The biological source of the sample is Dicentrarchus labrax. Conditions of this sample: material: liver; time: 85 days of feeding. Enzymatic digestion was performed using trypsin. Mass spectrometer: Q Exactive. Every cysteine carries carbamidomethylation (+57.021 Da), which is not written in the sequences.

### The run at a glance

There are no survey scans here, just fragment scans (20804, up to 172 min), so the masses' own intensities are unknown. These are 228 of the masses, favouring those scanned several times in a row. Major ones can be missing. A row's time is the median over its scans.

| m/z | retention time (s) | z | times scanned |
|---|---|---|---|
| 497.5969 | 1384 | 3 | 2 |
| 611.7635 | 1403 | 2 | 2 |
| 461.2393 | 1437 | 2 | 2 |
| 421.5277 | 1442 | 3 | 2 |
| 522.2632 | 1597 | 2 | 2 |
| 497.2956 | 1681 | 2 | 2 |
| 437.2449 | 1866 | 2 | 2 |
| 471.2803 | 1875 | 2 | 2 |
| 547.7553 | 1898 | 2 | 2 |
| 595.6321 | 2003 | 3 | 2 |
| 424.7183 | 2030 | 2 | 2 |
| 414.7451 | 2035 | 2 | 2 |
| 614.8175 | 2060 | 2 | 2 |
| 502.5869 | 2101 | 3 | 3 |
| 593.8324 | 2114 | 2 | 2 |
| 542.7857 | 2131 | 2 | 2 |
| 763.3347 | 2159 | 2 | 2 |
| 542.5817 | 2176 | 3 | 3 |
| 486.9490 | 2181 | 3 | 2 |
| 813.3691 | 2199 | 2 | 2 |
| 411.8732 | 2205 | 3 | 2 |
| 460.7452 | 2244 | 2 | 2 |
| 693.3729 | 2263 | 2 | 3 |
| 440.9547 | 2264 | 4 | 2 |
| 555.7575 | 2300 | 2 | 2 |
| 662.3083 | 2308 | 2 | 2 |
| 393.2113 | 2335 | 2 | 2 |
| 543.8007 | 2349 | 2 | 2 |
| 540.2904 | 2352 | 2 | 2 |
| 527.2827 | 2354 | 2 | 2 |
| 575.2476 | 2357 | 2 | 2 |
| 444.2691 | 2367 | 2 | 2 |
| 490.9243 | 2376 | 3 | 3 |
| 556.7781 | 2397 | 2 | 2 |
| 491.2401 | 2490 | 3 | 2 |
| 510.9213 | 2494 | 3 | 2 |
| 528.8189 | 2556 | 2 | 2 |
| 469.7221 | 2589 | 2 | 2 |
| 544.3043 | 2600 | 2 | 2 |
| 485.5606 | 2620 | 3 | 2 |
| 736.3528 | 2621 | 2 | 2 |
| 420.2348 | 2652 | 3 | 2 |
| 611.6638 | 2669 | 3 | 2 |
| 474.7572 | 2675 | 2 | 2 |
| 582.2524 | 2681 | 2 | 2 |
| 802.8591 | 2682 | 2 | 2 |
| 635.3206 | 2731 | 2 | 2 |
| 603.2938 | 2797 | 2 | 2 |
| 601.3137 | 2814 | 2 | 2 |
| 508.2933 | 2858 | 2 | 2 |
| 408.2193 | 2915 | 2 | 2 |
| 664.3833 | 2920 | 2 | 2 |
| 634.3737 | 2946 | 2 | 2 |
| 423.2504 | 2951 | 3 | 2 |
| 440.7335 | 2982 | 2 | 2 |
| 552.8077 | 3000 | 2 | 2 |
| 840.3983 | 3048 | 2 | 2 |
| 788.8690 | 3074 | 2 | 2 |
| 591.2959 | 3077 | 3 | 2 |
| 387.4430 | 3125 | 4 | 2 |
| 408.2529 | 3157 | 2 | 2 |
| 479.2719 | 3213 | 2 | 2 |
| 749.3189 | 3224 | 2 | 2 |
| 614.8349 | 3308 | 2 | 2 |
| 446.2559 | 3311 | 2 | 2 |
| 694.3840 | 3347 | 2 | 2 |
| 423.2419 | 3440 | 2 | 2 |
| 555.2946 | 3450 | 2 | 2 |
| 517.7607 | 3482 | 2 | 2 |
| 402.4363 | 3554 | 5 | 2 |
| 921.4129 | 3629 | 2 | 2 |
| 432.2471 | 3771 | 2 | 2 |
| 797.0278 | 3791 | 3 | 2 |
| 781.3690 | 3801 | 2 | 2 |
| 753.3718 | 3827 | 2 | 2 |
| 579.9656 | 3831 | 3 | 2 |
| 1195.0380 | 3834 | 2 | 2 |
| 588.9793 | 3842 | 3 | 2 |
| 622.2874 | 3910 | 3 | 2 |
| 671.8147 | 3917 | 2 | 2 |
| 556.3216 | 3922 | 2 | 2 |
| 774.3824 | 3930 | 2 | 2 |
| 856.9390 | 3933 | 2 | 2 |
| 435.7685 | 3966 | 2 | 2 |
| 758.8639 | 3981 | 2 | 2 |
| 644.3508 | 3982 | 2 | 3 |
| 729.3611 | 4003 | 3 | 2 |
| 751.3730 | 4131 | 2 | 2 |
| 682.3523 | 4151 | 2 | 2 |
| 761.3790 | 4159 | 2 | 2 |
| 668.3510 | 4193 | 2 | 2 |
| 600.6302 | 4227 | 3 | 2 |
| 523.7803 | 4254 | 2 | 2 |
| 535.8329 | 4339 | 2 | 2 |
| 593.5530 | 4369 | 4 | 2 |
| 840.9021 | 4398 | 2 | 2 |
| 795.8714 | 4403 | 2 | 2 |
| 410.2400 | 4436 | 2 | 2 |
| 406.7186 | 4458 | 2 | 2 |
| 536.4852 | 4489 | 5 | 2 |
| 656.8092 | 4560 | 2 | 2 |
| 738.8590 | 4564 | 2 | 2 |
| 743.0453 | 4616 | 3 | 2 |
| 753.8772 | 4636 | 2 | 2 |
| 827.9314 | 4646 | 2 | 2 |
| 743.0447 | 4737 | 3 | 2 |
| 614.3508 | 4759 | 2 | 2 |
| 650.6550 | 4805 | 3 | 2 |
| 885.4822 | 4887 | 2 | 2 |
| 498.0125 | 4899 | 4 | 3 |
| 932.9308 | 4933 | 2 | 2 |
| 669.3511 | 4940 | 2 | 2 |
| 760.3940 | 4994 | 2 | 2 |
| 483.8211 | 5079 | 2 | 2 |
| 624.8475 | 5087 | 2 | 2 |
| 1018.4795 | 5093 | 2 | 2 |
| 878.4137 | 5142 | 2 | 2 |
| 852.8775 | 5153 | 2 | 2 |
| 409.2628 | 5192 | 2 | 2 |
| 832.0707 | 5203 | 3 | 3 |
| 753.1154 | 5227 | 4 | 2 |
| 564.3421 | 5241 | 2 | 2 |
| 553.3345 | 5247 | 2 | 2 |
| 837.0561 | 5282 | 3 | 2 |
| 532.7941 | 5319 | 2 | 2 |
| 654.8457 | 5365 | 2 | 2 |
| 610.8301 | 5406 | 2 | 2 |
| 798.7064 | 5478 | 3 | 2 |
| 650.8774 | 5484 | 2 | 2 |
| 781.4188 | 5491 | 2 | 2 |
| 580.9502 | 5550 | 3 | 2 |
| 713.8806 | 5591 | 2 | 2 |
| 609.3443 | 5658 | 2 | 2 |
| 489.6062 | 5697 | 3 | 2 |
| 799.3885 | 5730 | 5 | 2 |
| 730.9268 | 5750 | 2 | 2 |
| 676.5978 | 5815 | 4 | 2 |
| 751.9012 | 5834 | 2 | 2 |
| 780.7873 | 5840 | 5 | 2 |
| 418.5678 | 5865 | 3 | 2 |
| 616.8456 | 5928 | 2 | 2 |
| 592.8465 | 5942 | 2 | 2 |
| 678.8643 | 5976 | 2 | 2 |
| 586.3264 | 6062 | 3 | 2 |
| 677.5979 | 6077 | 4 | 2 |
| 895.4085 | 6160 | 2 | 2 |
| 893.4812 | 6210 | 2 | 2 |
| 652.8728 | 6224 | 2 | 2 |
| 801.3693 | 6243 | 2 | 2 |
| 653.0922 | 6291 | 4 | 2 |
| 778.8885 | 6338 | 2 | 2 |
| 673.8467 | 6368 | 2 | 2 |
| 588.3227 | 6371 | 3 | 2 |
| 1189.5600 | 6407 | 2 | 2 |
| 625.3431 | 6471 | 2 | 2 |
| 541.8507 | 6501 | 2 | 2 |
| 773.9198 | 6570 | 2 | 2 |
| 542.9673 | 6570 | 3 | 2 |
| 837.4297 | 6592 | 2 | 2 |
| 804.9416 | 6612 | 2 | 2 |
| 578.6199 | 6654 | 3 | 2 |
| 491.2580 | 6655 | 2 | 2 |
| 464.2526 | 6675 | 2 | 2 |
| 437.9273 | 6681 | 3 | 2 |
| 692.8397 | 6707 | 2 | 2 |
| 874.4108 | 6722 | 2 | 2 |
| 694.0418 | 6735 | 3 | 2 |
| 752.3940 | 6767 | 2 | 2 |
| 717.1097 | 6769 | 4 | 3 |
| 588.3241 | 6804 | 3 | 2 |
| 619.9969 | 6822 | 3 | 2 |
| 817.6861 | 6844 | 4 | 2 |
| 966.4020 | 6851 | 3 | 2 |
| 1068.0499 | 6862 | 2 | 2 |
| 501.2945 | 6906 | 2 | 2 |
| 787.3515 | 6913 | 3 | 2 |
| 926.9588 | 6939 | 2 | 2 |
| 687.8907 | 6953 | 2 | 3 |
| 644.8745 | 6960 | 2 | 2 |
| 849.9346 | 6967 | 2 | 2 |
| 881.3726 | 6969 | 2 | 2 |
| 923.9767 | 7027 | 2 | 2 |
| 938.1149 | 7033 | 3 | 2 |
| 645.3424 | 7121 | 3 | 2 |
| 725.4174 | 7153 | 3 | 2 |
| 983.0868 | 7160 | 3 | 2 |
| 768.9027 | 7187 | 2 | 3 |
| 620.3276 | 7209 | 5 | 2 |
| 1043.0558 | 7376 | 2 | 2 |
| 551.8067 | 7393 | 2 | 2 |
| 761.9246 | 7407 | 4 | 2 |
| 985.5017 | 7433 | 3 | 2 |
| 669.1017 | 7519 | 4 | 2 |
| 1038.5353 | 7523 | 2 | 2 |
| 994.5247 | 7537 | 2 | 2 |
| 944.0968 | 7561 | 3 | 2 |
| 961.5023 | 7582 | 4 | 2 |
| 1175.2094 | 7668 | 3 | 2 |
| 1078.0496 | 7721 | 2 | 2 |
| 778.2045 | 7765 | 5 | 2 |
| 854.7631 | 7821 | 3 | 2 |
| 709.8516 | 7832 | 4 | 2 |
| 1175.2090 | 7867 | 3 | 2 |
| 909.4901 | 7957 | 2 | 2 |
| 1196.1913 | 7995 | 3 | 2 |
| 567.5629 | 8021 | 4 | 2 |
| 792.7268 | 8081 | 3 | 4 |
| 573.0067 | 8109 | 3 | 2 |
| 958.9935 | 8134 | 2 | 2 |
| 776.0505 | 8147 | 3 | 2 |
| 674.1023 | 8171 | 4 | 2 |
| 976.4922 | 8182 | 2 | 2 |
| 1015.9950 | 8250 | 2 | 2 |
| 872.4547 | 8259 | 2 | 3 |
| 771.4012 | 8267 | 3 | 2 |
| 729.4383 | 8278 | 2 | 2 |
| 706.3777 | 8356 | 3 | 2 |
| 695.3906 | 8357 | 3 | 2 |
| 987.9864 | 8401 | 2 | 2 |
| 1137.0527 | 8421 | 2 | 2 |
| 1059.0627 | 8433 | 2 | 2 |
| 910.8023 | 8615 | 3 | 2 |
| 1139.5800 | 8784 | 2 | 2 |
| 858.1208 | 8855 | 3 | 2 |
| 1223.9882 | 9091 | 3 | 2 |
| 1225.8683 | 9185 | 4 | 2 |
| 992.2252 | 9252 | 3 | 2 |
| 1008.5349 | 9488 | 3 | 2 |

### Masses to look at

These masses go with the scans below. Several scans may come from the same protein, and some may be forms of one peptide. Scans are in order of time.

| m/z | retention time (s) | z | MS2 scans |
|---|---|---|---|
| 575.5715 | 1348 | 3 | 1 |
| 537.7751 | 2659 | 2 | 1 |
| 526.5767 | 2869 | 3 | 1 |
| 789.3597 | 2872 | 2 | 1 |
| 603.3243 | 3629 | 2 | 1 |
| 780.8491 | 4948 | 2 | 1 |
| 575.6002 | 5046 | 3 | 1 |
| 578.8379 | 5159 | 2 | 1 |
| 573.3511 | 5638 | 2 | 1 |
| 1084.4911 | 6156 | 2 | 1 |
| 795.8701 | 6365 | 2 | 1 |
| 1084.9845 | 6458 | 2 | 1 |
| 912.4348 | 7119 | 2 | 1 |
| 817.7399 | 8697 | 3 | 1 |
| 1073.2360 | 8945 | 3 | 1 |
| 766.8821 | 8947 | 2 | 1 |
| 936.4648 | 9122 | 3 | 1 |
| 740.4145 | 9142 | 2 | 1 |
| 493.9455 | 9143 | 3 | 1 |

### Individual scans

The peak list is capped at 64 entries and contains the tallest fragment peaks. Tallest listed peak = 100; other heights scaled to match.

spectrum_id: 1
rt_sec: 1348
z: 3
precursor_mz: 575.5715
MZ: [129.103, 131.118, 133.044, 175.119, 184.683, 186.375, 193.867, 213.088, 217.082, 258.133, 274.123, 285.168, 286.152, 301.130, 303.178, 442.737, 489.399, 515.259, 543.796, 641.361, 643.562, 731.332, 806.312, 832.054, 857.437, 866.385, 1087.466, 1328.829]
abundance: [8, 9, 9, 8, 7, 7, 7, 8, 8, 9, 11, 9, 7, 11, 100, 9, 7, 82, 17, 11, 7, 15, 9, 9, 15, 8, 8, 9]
Peak labels: 175.119 [y1 +R] | 303.178 [y2 +Q] | 515.259 [y4 +PD] | 258.133 [y4^2] | 731.332 [y6 +TD] | 806.312 [y13^2] | 274.123 [b2 +IC] | 285.168 [y2-H2O] | 286.152 [y2-NH3] | 1087.466 [y10-CH4SO] | 213.088 [internal DP] | 217.082 [internal SE] | 301.130 [internal YH] | 133.044 [imm. C(cam)]
Peptide matches:
* ICYHM[+15.9949]GSETDPDQR (90%)

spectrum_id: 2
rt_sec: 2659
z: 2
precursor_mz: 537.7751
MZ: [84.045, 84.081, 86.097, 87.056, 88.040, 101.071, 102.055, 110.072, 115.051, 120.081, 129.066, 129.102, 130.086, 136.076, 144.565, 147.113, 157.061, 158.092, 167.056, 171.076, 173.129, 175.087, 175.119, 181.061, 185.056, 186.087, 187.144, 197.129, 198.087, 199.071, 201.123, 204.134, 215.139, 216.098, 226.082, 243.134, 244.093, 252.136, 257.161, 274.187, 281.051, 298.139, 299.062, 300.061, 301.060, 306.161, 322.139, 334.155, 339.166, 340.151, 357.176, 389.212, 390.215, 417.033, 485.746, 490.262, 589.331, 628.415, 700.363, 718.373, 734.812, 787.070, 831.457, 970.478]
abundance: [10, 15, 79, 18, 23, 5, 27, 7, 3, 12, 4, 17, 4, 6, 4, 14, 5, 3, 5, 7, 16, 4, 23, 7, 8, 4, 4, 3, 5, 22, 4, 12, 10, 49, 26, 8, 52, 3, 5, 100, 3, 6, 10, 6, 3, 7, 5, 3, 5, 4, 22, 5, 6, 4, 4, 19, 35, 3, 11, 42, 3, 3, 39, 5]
Peak labels: 175.119 [y1 +R] | 274.187 [y2 +V] | 389.212 [y3 +D] | 490.262 [y4 +T] | 589.331 [y5 +V] | 718.373 [y6 +E] | 831.457 [y7 +L] | 244.093 [b2 +NE] | 357.176 [b3 +L] | 158.092 [y1-NH3] | 257.161 [y2-NH3] | 700.363 [y6-H2O] | 226.082 [b2-H2O] | 339.166 [b3-H2O] | 340.151 [b3-NH3] | 87.056 [a1] | 216.098 [a2] | 173.129 [internal VT-CO] | 201.123 [internal VT] | 215.139 [internal EL-CO] | 243.134 [internal EL] | 84.045 [imm. E-H2O] | 86.097 [imm. L/I] | 88.040 [imm. D] | 102.055 [imm. E]
Peptide matches:
* NELEVTDVR (99%)

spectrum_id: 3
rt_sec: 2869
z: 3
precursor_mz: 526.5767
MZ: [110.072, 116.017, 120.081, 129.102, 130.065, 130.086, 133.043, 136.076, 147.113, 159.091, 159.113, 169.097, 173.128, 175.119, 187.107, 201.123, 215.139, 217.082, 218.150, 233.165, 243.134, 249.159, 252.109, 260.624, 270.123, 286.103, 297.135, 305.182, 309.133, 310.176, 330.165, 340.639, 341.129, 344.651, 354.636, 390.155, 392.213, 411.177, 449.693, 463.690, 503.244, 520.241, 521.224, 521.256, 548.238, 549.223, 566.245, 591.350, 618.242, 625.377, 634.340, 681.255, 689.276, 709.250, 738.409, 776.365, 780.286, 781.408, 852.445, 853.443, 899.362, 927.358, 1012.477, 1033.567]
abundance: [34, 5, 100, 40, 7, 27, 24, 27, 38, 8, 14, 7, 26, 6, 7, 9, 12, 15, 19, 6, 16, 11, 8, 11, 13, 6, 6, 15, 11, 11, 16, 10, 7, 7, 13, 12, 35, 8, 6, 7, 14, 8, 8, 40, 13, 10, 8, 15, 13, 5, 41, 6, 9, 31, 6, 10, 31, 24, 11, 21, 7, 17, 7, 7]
Peak labels: 147.113 [y1 +K] | 218.150 [y2 +A] | 305.182 [y3 +S] | 392.213 [y4 +S] | 521.256 [y5 +E] | 634.340 [y6 +L] | 781.408 [y7 +F] | 852.445 [y8 +A] | 1012.477 [y9 +C] | 566.245 [b4] | 129.102 [y1-H2O] | 130.086 [y1-NH3] | 201.123 [y2-NH3] | 503.244 [y5-H2O] | 297.135 [b2-H2O] | 411.177 [b3-H2O] | 548.238 [b4-H2O] | 549.223 [b4-NH3] | 709.250 [b5-NH3] | 354.636 [b5-H2O^2] | 780.286 [b6-NH3] | 390.155 [b6-H2O^2] | 927.358 [b7-NH3] | 463.690 [b7-H2O^2] | 215.139 [internal LE-CO] | 217.082 [internal ES] | 243.134 [internal LE] | 252.109 [internal NH] | 330.165 [internal LES] | 110.072 [imm. H] | 120.081 [imm. F] | 133.043 [imm. C(cam)] | 159.091 [imm. W]
Peptide matches:
* QWNHCAFLESSAK (99%)

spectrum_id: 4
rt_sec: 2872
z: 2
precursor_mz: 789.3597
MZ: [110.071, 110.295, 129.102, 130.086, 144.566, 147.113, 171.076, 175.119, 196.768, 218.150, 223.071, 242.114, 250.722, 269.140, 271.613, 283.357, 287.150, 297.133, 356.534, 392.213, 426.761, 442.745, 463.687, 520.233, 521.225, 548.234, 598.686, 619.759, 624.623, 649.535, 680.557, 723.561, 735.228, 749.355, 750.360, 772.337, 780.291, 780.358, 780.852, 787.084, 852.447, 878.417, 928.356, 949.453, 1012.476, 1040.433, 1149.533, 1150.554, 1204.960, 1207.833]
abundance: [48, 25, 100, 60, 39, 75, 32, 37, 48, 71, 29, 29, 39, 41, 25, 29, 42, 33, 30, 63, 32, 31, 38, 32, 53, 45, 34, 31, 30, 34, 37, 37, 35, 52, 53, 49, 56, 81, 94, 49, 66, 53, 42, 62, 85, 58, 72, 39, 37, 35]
Same neutral mass as scan 3, in a different charge state and at about the same time. The peaks in common include that scan's y1, y2, y4, y8 and y9.
Peak labels: 147.113 [y1 +K] | 218.150 [y2 +A] | 392.213 [y4 +SS] | 852.447 [y8] | 1012.476 [y9 +C] | 1149.533 [y10 +H] | 129.102 [y1-H2O] | 130.086 [y1-NH3] | 297.133 [b2-H2O] | 548.234 [b4-H2O] | 780.291 [b6-NH3] | 463.687 [b7-H2O^2] | 1040.433 [b8-NH3] | 520.233 [b8-H2O^2] | 287.150 [a2] | 780.358 [precursor-H2O^2] | 780.852 [precursor-NH3^2] | 110.071 [imm. H]
Peptide matches:
* QWNHCAFLESSAK (99%)

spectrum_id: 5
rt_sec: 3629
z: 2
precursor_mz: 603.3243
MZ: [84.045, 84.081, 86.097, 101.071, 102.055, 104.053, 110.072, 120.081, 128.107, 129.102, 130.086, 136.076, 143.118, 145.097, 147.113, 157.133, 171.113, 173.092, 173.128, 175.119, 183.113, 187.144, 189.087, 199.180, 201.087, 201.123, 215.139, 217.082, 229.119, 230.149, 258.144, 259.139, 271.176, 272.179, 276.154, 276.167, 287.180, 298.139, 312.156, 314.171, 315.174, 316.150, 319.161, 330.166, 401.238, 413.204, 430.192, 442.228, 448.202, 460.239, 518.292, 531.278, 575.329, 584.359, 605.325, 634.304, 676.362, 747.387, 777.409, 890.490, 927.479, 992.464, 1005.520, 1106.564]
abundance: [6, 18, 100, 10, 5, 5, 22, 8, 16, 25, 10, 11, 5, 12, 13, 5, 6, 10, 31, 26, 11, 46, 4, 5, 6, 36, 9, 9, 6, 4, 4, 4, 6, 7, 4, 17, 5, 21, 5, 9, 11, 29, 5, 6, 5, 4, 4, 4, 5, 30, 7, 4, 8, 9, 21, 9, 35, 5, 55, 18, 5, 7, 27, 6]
Peak labels: 175.119 [y1 +R] | 276.167 [y2 +T] | 518.292 [y4 +LE] | 605.325 [y5 +S] | 676.362 [y6 +A] | 777.409 [y7 +T] | 890.490 [y8 +L] | 1005.520 [y9 +D] | 1106.564 [y10 +T] | 201.123 [b2 +VT] | 316.150 [b3 +D] | 259.139 [y2-NH3] | 183.113 [b2-H2O] | 298.139 [b3-H2O] | 173.128 [a2] | 145.097 [internal TA-CO] | 173.092 [internal TA] | 187.144 [internal LT-CO] | 189.087 [internal TD-CO] | 215.139 [internal LT] | 217.082 [internal TD] | 229.119 [internal DL] | 312.156 [internal TDL-H2O] | 330.166 [internal TDL] | 84.045 [imm. E-H2O] | 86.097 [imm. L/I] | 102.055 [imm. E]
Peptide matches:
* VTDLTASLETR (99%)

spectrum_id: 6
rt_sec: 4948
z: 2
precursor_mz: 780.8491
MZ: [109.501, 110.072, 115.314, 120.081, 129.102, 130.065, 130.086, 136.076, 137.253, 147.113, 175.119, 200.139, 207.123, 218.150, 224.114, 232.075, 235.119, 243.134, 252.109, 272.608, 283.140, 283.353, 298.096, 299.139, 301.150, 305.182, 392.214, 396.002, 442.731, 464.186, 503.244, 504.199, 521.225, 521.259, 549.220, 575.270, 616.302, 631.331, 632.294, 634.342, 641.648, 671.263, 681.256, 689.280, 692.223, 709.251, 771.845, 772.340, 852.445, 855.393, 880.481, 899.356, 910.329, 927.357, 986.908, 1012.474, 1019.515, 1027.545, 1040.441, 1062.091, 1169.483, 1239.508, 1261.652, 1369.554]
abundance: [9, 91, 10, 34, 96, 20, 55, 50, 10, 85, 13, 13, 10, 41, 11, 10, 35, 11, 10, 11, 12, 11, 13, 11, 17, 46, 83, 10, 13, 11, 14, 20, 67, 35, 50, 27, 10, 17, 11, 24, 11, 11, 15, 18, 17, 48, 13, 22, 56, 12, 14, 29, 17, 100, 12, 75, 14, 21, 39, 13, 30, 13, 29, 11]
Compared with scan 4, the neutral mass is about 17.02 Da lighter. The peaks in common include that scan's y1, y2, y4, y8 and y9.
Peak labels: 147.113 [y1 +K] | 218.150 [y2 +A] | 305.182 [y3 +S] | 392.214 [y4 +S] | 521.259 [y5 +E] | 634.342 [y6 +L] | 852.445 [y8 +AF] | 1012.474 [y9 +C] | 575.270 [y10^2 +H] | 632.294 [y11^2 +N] | 549.220 [b4] | 709.251 [b5 +C] | 927.357 [b7 +AF] | 464.186 [b7^2] | 1040.441 [b8 +L] | 1169.483 [b9 +E] | 129.102 [y1-H2O] | 130.086 [y1-NH3] | 200.139 [y2-H2O] | 503.244 [y5-H2O] | 692.223 [b5-NH3] | 910.329 [b7-NH3] | 521.225 [a4] | 681.256 [a5] | 899.356 [a7] | 771.845 [precursor-H2O^2] | 772.340 [precursor-NH3^2] | 224.114 [internal NH-CO] | 232.075 [internal CA] | 243.134 [internal LE] | 252.109 [internal NH] | 298.096 [internal HC] | 110.072 [imm. H] | 120.081 [imm. F]
Peptide matches:
* [-17.0265]-QWNHCAFLESSAK (99%)

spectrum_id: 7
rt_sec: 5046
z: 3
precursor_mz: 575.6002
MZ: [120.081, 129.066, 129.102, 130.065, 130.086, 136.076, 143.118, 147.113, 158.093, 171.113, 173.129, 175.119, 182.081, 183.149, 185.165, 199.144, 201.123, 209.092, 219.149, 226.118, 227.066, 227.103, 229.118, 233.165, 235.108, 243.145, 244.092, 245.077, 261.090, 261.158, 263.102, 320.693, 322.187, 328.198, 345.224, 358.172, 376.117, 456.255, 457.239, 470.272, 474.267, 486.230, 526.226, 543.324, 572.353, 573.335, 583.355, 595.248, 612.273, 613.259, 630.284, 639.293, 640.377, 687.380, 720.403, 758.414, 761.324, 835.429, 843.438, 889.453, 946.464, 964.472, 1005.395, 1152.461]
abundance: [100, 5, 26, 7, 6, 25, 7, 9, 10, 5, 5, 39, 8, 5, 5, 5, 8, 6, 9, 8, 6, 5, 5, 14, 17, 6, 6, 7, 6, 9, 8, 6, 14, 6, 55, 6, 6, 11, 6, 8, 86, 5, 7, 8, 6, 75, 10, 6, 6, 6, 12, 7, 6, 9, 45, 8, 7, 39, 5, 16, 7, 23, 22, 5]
Peak labels: 175.119 [y1 +R] | 345.224 [y3 +GL] | 474.267 [y4 +E] | 573.335 [y5 +V] | 720.403 [y6 +F] | 835.429 [y7 +D] | 964.472 [y8 +E] | 243.145 [b2 +NK] | 358.172 [b3 +D] | 486.230 [b4 +Q] | 630.284 [b6 +GS] | 761.324 [b7 +M] | 1005.395 [b9 +ED] | 1152.461 [b10 +F] | 158.093 [y1-NH3] | 328.198 [y3-NH3] | 456.255 [y4-H2O] | 457.239 [y4-NH3] | 946.464 [y8-H2O] | 226.118 [b2-NH3] | 235.108 [b4-NH3^2] | 526.226 [b5-NH3] | 612.273 [b6-H2O] | 613.259 [b6-NH3] | 143.118 [internal GL-CO] | 171.113 [internal GL] | 201.123 [internal VE-CO] | 227.066 [internal ED-H2O] | 229.118 [internal VE] | 244.092 [internal DQ] | 245.077 [internal ED] | 261.090 [internal ME] | 263.102 [internal DF] | 376.117 [internal MED] | 120.081 [imm. F]
Peptide matches:
* NKDQGSMEDFVEGLR (98%)

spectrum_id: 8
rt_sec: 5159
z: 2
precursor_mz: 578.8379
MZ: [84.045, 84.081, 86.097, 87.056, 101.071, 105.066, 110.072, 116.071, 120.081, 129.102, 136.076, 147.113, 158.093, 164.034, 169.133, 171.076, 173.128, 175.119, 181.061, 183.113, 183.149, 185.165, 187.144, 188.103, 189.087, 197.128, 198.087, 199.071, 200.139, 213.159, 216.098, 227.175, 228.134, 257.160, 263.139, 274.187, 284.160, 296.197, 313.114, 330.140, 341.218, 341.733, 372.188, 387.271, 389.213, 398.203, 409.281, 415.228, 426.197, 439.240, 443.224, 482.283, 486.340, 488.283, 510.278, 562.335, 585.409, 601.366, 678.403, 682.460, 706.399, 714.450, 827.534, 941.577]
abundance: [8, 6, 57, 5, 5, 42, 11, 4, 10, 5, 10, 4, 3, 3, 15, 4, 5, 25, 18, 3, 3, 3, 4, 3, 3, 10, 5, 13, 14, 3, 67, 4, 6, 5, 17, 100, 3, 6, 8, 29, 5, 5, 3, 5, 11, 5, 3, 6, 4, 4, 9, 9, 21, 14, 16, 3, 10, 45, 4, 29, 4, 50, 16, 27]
Peak labels: 175.119 [y1 +R] | 274.187 [y2 +V] | 389.213 [y3 +D] | 488.283 [y4 +V] | 601.366 [y5 +L] | 714.450 [y6 +L] | 827.534 [y7 +L] | 941.577 [y8 +N] | 216.098 [b2 +SQ] | 330.140 [b3 +N] | 443.224 [b4 +L] | 158.093 [y1-NH3] | 257.160 [y2-NH3] | 372.188 [y3-NH3] | 198.087 [b2-H2O] | 199.071 [b2-NH3] | 313.114 [b3-NH3] | 426.197 [b4-NH3] | 188.103 [a2] | 415.228 [a4] | 185.165 [internal LV-CO] | 200.139 [internal NL-CO] | 213.159 [internal LV] | 227.175 [internal LL] | 228.134 [internal NL] | 341.218 [internal NLL] | 84.045 [imm. Q-NH3] | 86.097 [imm. L/I] | 87.056 [imm. N] | 101.071 [imm. Q]
Peptide matches:
* SQNLLLVDVR (99%)

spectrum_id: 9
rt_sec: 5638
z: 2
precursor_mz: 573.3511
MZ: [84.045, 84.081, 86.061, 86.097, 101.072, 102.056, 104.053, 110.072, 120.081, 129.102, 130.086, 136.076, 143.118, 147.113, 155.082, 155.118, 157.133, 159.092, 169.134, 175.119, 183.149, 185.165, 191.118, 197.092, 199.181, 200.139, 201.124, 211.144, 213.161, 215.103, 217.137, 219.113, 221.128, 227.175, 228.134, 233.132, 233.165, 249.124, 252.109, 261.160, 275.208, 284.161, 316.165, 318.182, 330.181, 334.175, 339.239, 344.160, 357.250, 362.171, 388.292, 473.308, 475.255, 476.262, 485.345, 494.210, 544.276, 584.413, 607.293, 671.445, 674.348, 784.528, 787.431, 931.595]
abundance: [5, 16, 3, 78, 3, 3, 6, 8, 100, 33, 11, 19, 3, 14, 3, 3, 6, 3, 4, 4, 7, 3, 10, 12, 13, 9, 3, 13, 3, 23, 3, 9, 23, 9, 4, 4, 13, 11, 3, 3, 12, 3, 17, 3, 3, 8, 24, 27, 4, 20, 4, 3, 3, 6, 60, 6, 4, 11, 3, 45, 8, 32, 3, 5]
Peak labels: 147.113 [y1 +K] | 275.208 [y2 +K] | 388.292 [y3 +L] | 485.345 [y4 +P] | 584.413 [y5 +V] | 671.445 [y6 +S] | 784.528 [y7 +I] | 931.595 [y8 +F] | 215.103 [b2 +[+42.0106]-AT] | 362.171 [b3 +F] | 475.255 [b4 +I] | 129.102 [y1-H2O] | 130.086 [y1-NH3] | 197.092 [b2-H2O] | 344.160 [b3-H2O] | 544.276 [b5-H2O] | 86.061 [a1] | 334.175 [a3] | 183.149 [internal PL-CO] | 201.124 [internal IS] | 211.144 [internal PL] | 221.128 [internal TF-CO] | 233.165 [internal FI-CO] | 249.124 [internal TF] | 261.160 [internal FI] | 284.161 [internal SVP] | 339.239 [internal PLK] | 84.081 [imm. K-NH3] | 86.097 [imm. L/I] | 120.081 [imm. F]
Peptide matches:
* [+42.0106]-ATFISVPLKK (99%)

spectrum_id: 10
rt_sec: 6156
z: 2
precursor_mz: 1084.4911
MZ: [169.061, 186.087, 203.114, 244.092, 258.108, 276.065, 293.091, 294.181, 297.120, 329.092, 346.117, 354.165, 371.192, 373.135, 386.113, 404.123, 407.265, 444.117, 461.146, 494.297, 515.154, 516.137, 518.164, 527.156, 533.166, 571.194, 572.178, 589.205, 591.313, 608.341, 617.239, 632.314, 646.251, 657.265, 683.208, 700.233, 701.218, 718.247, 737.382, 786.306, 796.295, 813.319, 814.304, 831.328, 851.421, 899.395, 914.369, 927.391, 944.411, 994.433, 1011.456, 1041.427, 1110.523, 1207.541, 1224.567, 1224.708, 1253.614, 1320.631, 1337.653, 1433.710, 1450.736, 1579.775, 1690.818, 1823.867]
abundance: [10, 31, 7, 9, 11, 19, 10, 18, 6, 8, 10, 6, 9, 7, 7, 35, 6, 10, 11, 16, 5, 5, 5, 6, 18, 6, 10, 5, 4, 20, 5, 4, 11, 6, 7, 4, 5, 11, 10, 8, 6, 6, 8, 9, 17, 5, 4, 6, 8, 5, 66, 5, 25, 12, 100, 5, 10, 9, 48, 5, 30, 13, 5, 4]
Peak labels: 294.181 [y2 +FK] | 407.265 [y3 +L] | 494.297 [y4 +S] | 608.341 [y5 +N] | 737.382 [y6 +E] | 851.421 [y7 +N] | 1011.456 [y8 +C] | 1110.523 [y9 +V] | 1224.567 [y10 +N] | 1337.653 [y11 +I] | 1450.736 [y12 +L] | 1579.775 [y13 +E] | 186.087 [b2 +GQ] | 346.117 [b3 +C] | 461.146 [b4 +D] | 589.205 [b5 +Q] | 718.247 [b6 +E] | 831.328 [b7 +L] | 944.411 [b8 +I] | 591.313 [y5-NH3] | 994.433 [y8-NH3] | 1207.541 [y10-NH3] | 1320.631 [y11-NH3] | 1433.710 [y12-NH3] | 1690.818 [y14-NH3] | 169.061 [b2-NH3] | 329.092 [b3-NH3] | 444.117 [b4-NH3] | 571.194 [b5-H2O] | 572.178 [b5-NH3] | 700.233 [b6-H2O] | 701.218 [b6-NH3] | 813.319 [b7-H2O] | 814.304 [b7-NH3] | 927.391 [b8-NH3] | 1041.427 [b9-NH3] | 244.092 [internal DQ] | 258.108 [internal QE] | 276.065 [internal CD] | 371.192 [internal QEL] | 373.135 [internal DQE] | 404.123 [internal QCD] | 518.164 [internal CNEN] | 533.166 [internal CDQE]
Peptide matches:
* GQCDQELINVCNENSLFK (99%)

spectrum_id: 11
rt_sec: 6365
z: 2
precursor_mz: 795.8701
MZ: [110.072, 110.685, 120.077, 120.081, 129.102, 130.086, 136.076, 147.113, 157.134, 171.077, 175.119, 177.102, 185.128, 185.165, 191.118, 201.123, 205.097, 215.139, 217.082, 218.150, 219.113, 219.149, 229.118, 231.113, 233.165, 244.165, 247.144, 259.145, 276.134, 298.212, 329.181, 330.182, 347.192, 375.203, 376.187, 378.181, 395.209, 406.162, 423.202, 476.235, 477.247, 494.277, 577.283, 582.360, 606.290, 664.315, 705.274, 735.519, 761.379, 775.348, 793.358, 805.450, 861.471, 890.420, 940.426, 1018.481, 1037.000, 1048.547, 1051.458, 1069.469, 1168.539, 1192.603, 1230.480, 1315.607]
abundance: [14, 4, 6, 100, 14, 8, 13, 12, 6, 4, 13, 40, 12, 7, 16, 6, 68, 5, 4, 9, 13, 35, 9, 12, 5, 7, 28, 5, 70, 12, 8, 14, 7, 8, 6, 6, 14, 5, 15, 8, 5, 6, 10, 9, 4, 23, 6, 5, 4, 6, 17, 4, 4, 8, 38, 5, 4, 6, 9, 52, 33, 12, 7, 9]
Peak labels: 147.113 [y1 +K] | 218.150 [y2 +A] | 347.192 [y3 +E] | 476.235 [y4 +E] | 577.283 [y5 +T] | 664.315 [y6 +S] | 793.358 [y7 +E] | 940.426 [y8 +F] | 1069.469 [y9 +E] | 1168.539 [y10 +V] | 1315.607 [y11 +F] | 205.097 [b2 +GF] | 276.134 [b3 +A] | 423.202 [b4 +F] | 129.102 [y1-H2O] | 130.086 [y1-NH3] | 201.123 [y2-NH3] | 329.181 [y3-H2O] | 775.348 [y7-H2O] | 1051.458 [y9-H2O] | 177.102 [a2] | 395.209 [a4] | 191.118 [internal FA-CO] | 217.082 [internal ES] | 219.113 [internal FA] | 219.149 [internal FV-CO] | 229.118 [internal VE] | 247.144 [internal FV] | 376.187 [internal FVE] | 406.162 [internal EFE] | 120.081 [imm. F]
Peptide matches:
* GFAFVEFESTEEAK (99%)

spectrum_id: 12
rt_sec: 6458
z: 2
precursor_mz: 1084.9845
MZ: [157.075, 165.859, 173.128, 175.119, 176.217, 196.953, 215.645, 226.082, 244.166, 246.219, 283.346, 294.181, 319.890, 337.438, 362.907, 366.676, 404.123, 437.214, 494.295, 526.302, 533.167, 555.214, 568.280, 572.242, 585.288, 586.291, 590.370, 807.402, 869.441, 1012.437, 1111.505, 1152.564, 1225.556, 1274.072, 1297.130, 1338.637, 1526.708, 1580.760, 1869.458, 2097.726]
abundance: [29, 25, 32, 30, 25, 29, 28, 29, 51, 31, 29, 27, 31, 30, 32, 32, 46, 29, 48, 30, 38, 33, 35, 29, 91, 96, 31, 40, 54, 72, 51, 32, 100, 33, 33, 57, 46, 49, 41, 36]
Relative to scan 10, this peptide measures about 0.99 Da heavier. Shared peaks include that scan's y2 and y4. Moved by the same mass: that scan's y8 to 1012.437, y9 to 1111.505, y10 to 1225.556, y11 to 1338.637, y13 to 1580.760.
Peak labels: 294.181 [y2 +FK] | 494.295 [y4 +SL] | 1012.437 [y8] | 1111.505 [y9 +V] | 1225.556 [y10 +N] | 1338.637 [y11 +I] | 1580.760 [y13 +EL] | 404.123 [internal QCD] | 533.167 [internal CDQE]
Peptide matches:
* GQCDQELINVCNEN[+0.9840]SLFK (60%)
* GQCDQELINVCN[+0.9840]ENSLFK (25%)

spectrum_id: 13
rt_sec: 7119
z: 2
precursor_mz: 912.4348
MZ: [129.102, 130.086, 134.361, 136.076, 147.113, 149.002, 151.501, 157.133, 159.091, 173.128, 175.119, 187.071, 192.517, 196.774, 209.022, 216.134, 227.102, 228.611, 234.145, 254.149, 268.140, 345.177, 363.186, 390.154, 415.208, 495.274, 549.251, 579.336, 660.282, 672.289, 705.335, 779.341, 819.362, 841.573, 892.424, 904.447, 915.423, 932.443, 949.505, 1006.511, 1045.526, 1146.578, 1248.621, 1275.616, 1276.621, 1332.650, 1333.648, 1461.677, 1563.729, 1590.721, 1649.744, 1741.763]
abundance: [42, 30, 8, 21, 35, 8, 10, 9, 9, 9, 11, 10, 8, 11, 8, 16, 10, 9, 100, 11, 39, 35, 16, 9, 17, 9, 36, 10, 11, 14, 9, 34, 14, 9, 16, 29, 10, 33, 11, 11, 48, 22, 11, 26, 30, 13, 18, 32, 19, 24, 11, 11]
Peak labels: 147.113 [y1 +K] | 234.145 [y2 +S] | 363.186 [y3 +E] | 549.251 [y5 +GE] | 779.341 [y7 +TE] | 892.424 [y8 +L] | 705.335 [y12^2] | 268.140 [b2 +[-17.0265]-QR] | 415.208 [b3 +F] | 672.289 [b5 +PC] | 819.362 [b6 +F] | 932.443 [b7 +L] | 1045.526 [b8 +L] | 1146.578 [b9 +T] | 1275.616 [b10 +E] | 1332.650 [b11 +G] | 1461.677 [b12 +E] | 1590.721 [b13 +E] | 129.102 [y1-H2O] | 130.086 [y1-NH3] | 216.134 [y2-H2O] | 345.177 [y3-H2O] | 660.282 [y6-H2O] | 915.423 [b7-NH3] | 904.447 [a7] | 187.071 [internal EG] | 1276.621 [b10+i] | 1333.648 [b11+i]
Peptide matches:
* [-17.0265]-QRFPCFLLTEGEESK (99%)

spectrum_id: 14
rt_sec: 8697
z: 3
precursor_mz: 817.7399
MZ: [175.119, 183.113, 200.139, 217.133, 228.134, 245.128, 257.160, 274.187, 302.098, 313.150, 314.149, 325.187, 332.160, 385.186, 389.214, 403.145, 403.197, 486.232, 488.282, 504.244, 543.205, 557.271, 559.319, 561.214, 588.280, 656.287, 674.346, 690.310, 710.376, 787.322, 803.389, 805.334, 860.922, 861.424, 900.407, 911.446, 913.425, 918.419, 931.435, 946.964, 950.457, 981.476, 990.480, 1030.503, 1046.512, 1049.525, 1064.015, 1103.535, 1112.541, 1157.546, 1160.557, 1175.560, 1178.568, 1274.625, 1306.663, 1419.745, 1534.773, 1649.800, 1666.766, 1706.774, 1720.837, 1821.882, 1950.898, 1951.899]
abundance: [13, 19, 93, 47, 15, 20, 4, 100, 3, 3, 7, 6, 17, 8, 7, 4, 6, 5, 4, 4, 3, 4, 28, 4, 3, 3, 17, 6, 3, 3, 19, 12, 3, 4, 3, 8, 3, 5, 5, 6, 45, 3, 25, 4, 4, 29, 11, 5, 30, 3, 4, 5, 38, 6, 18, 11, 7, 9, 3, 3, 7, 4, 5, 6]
Peak labels: 175.119 [y1 +R] | 274.187 [y2 +V] | 389.214 [y3 +D] | 488.282 [y4 +V] | 559.319 [y5 +A] | 674.346 [y6 +D] | 803.389 [y7 +E] | 950.457 [y8 +F] | 1049.525 [y9 +V] | 1178.568 [y10 +E] | 1306.663 [y11 +K] | 1419.745 [y12 +L] | 710.376 [y12^2] | 1534.773 [y13 +D] | 1649.800 [y14 +D] | 1720.837 [y15 +A] | 860.922 [y15^2] | 1821.882 [y16 +T] | 911.446 [y16^2] | 990.480 [y18^2 +SA] | 1064.015 [y19^2 +F] | 1112.541 [y20^2 +P] | 228.134 [b2 +NL] | 325.187 [b3 +P] | 257.160 [y2-NH3] | 1160.557 [y10-H2O] | 981.476 [y18-H2O^2] | 1103.535 [y20-H2O^2] | 900.407 [b9-NH3] | 200.139 [a2] | 217.133 [internal PF-CO] | 245.128 [internal PF] | 302.098 [internal ADD] | 314.149 [internal PFS-H2O] | 332.160 [internal PFS] | 403.145 [internal TADD] | 403.197 [internal PFSA] | 504.244 [internal PFSAT] | 861.424 [y15^2+i]
Peptide matches:
* NLPFSATADDLKEVFEDAVDVR (99%)

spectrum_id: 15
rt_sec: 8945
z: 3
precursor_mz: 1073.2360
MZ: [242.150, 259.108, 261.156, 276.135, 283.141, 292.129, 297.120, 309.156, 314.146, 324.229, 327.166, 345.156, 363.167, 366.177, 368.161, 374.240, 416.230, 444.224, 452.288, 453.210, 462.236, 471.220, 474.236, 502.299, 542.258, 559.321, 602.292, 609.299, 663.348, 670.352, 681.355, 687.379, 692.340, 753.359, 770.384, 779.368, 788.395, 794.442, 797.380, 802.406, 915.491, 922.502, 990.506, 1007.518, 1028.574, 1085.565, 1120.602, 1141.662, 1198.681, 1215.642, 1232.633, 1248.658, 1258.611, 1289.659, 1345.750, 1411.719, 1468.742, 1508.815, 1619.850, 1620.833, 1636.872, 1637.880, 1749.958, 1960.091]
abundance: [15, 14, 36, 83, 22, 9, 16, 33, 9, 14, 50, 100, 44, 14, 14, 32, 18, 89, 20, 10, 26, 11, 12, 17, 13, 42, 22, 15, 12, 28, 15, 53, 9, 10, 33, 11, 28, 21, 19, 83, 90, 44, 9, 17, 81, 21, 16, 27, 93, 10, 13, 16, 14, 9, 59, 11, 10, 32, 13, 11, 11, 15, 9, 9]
Peak labels: 261.156 [y2 +NK] | 374.240 [y3 +L] | 502.299 [y4 +Q] | 559.321 [y5 +G] | 687.379 [y6 +Q] | 802.406 [y7 +D] | 915.491 [y8 +L] | 1028.574 [y9 +L] | 1141.662 [y10 +I] | 1198.681 [y11 +G] | 1345.750 [y12 +F] | 1508.815 [y13 +Y] | 1636.872 [y14 +Q] | 1749.958 [y15 +L] | 1960.091 [y17 +PL] | 276.135 [b2 +FQ] | 363.167 [b3 +S] | 462.236 [b4 +V] | 788.395 [b7 +PTQ] | 1258.611 [b12] | 1468.742 [b14 +PL] | 670.352 [y6-NH3] | 1619.850 [y14-NH3] | 259.108 [b2-NH3] | 345.156 [b3-H2O] | 444.224 [b4-H2O] | 542.258 [b5-NH3] | 770.384 [b7-H2O] | 242.150 [internal LQ] | 283.141 [internal QPG] | 292.129 [internal QY] | 309.156 [internal PTQ-H2O] | 314.146 [internal QGQ] | 324.229 [internal PLL] | 327.166 [internal PTQ] | 368.161 [internal YFG] | 452.288 [internal PLLQ] | 471.220 [internal PGQTS] | 609.299 [internal PTQPGQ] | 1637.880 [y14+i]
Peptide matches:
* FQSVPTQPGQTSPLLQYFGILLDQGQLNK (99%)

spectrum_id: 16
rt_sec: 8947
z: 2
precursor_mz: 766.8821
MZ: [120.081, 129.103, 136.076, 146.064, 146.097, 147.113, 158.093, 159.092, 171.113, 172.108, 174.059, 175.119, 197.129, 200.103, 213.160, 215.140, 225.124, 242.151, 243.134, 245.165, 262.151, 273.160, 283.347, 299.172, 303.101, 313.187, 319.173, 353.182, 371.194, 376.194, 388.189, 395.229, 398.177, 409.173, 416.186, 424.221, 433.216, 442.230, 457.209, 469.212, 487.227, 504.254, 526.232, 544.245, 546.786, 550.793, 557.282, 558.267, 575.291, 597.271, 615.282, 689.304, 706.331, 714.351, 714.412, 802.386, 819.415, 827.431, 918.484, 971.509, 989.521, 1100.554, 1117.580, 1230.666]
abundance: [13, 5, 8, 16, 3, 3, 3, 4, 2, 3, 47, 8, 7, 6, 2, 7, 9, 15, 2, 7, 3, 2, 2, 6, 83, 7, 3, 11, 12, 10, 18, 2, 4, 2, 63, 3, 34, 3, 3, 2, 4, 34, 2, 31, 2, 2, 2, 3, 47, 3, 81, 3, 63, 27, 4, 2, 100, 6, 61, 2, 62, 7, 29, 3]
Peak labels: 175.119 [y1 +R] | 262.151 [y2 +S] | 319.173 [y3 +G] | 376.194 [y4 +G] | 433.216 [y5 +G] | 504.254 [y6 +A] | 575.291 [y7 +A] | 706.331 [y8 +M] | 819.415 [y9 +L] | 918.484 [y10 +V] | 989.521 [y11 +A] | 1117.580 [y12 +Q] | 1230.666 [y13 +L] | 174.059 [b1 +[+42.0106]-M] | 303.101 [b2 +E] | 416.186 [b3 +L] | 544.245 [b4 +Q] | 615.282 [b5 +A] | 714.351 [b6 +V] | 827.431 [b7 +L] | 1100.554 [b10 +MAA] | 158.093 [y1-NH3] | 487.227 [y6-NH3] | 557.282 [y7-H2O] | 558.267 [y7-NH3] | 689.304 [y8-NH3] | 802.386 [y9-NH3] | 971.509 [y11-H2O] | 398.177 [b3-H2O] | 526.232 [b4-H2O] | 597.271 [b5-H2O] | 146.064 [a1] | 388.189 [a3] | 171.113 [internal AV] | 172.108 [internal QA-CO] | 200.103 [internal QA] | 213.160 [internal VL] | 215.140 [internal EL-CO] | 225.124 [internal EL-H2O] | 242.151 [internal LQ] | 243.134 [internal EL] | 299.172 [internal QAV] | 313.187 [internal LQA] | 353.182 [internal ELQ-H2O] | 371.194 [internal ELQ] | 442.230 [internal ELQA]
Peptide matches:
* [+42.0106]-MELQAVLMAAGGGSR (99%)

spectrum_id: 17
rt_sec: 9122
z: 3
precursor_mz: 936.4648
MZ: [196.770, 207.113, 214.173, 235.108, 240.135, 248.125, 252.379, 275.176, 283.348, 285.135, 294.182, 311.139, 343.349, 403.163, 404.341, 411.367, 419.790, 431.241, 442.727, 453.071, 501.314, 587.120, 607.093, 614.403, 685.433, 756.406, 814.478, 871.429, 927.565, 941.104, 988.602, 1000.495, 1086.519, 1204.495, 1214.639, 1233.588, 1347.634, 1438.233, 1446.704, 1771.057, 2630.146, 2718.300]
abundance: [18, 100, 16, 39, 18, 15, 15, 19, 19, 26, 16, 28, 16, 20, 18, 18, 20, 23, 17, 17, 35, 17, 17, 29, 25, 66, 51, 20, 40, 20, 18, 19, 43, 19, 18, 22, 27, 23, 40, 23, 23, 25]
Peak labels: 294.182 [y2 +FK] | 431.241 [y3 +H] | 756.406 [y6 +PEV] | 871.429 [y7 +D] | 1086.519 [y9 +SQ] | 1233.588 [y10 +F] | 1347.634 [y11 +N] | 1446.704 [y12 +V] | 235.108 [b2 +SF] | 403.163 [b4-H2O] | 207.113 [a2]
Peptide matches:
* SFEGLFYFLGSIVNFSQDPEVHFK (90%)

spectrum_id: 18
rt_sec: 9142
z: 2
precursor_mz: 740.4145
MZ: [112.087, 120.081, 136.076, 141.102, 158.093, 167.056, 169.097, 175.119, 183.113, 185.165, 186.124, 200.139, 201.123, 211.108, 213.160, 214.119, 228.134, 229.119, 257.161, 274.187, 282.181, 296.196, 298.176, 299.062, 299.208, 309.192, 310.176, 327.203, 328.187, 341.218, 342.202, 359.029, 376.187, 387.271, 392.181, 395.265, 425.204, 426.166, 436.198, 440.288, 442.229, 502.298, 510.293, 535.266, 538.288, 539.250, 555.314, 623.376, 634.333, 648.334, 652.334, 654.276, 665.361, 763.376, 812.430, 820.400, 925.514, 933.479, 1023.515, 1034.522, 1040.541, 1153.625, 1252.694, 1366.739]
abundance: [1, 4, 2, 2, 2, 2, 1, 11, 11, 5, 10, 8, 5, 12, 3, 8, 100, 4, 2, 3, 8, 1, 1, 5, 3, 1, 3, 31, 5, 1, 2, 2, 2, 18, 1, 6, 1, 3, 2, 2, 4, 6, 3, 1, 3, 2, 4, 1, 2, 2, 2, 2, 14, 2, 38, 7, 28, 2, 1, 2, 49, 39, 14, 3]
Peak labels: 175.119 [y1 +R] | 274.187 [y2 +V] | 387.271 [y3 +L] | 502.298 [y4 +D] | 665.361 [y5 +Y] | 812.430 [y6 +F] | 925.514 [y7 +I] | 1040.541 [y8 +D] | 1153.625 [y9 +L] | 1252.694 [y10 +V] | 1366.739 [y11 +N] | 228.134 [b2 +IN] | 327.203 [b3 +V] | 440.288 [b4 +L] | 555.314 [b5 +D] | 158.093 [y1-NH3] | 257.161 [y2-NH3] | 648.334 [y5-NH3] | 1023.515 [y8-NH3] | 211.108 [b2-NH3] | 309.192 [b3-H2O] | 310.176 [b3-NH3] | 538.288 [b5-NH3] | 200.139 [a2] | 299.208 [a3] | 185.165 [internal VL-CO] | 186.124 [internal NV-CO] | 201.123 [internal LD-CO] | 213.160 [internal VL] | 214.119 [internal NV] | 229.119 [internal LD] | 328.187 [internal VLD] | 342.202 [internal LDI] | 376.187 [internal DIF] | 392.181 [internal YDL] | 426.166 [internal FYD] | 442.229 [internal NVLD] | 539.250 [internal DIFY] | 112.087 [imm. R-NH3] | 120.081 [imm. F] | 136.076 [imm. Y]
Peptide matches:
* INVLDIFYDLVR (99%)

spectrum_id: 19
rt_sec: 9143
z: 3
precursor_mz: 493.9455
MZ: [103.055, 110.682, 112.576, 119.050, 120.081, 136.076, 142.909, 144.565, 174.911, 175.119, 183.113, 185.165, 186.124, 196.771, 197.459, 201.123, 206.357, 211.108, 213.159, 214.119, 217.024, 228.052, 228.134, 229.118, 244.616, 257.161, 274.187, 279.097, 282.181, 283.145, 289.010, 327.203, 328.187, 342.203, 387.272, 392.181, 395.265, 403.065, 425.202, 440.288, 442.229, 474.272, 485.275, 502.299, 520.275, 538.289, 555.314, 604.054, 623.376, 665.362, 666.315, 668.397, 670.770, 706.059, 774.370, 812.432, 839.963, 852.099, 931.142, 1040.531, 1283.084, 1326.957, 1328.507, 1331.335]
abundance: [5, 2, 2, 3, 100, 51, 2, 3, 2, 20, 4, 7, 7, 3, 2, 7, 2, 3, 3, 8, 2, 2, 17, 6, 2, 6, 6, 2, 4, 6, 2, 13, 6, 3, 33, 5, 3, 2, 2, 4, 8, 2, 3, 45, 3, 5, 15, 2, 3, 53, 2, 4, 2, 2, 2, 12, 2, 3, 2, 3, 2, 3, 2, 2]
The same neutral mass as scan 18, at another charge and at about the same time. The peaks in common include scan 18's b4, b5, y1, y2, y3, y4, y5 and y6.
Peak labels: 175.119 [y1 +R] | 274.187 [y2 +V] | 387.272 [y3 +L] | 502.299 [y4 +D] | 665.362 [y5 +Y] | 812.432 [y6 +F] | 228.134 [b2 +IN] | 327.203 [b3 +V] | 440.288 [b4 +L] | 555.314 [b5 +D] | 668.397 [b6 +I] | 257.161 [y2-NH3] | 485.275 [y4-NH3] | 211.108 [b2-NH3] | 538.289 [b5-NH3] | 185.165 [internal VL-CO] | 186.124 [internal NV-CO] | 201.123 [internal LD-CO] | 213.159 [internal VL] | 214.119 [internal NV] | 229.118 [internal LD] | 279.097 [internal YD] | 328.187 [internal VLD] | 342.203 [internal LDI] | 392.181 [internal YDL] | 442.229 [internal NVLD] | 120.081 [imm. F] | 136.076 [imm. Y]
Peptide matches:
* INVLDIFYDLVR (99%)

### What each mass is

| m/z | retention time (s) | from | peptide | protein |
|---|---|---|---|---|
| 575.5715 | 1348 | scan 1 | ICYHM[+15.9949]GSETDPDQR | pipox |
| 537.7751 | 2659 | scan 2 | NELEVTDVR | ncl |
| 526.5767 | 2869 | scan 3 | QWNHCAFLESSAK | a variant or close relative of Ras-related protein Rap-1b (A0A8C4H588) |
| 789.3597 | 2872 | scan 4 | QWNHCAFLESSAK | a variant or close relative of Ras-related protein Rap-1b (A0A8C4H588) |
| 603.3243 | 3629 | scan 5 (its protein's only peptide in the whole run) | VTDLTASLETR | LIM zinc-binding domain-containing protein (A0A8P4KHH5) (rests on one peptide) |
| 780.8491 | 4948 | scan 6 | [-17.0265]-QWNHCAFLESSAK | a variant or close relative of Ras-related protein Rap-1b (A0A8C4H588) |
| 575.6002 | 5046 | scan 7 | NKDQGSMEDFVEGLR | EF-hand domain-containing protein (A0A8P4KNU3) |
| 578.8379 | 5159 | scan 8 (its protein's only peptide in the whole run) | SQNLLLVDVR | tstd1 (rests on one peptide) |
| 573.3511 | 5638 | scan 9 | [+42.0106]-ATFISVPLKK | pdcd6ip |
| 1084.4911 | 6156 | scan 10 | GQCDQELINVCNENSLFK | cltca |
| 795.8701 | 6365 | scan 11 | GFAFVEFESTEEAK | ncl |
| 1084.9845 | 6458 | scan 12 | GQCDQELINVCNEN[+0.9840]SLFK (site uncertain) | cltca |
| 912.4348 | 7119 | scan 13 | [-17.0265]-QRFPCFLLTEGEESK | pipox |
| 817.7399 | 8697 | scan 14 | NLPFSATADDLKEVFEDAVDVR | ncl |
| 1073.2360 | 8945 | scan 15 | FQSVPTQPGQTSPLLQYFGILLDQGQLNK | cltca |
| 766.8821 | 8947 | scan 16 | [+42.0106]-MELQAVLMAAGGGSR | eif2b3 |
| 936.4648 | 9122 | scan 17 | SFEGLFYFLGSIVNFSQDPEVHFK | cltca |
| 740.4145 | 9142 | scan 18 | INVLDIFYDLVR | a variant or close relative of Ras-related protein Rap-1b (A0A8C4H588) |
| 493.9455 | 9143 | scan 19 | INVLDIFYDLVR | a variant or close relative of Ras-related protein Rap-1b (A0A8C4H588) |

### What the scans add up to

- Scans 1 and 13: 2 peptides of Peroxisomal sarcosine oxidase (pipox, A0A8C4E2U3). These scans cover residues 240-254 and 271-284 of its 388 residues.
- Scans 2, 11 and 14: 3 peptides of Nucleolin (ncl, A0A8P4GGM6). These scans cover residues 294-302, 363-384 and 484-497 of its 697 residues.
- Scans 3, 4, 6, 18 and 19: 2 peptides of Ras-related protein Rap-1b (LOC127358598, A0A8C4H588) or of its close relatives.
- Scans 10, 12, 15 and 17: 3 peptides of Clathrin heavy chain (cltca, A0A8P4G7Q3). These scans cover residues 401-429, 707-730 and 924-941 of its 1685 residues.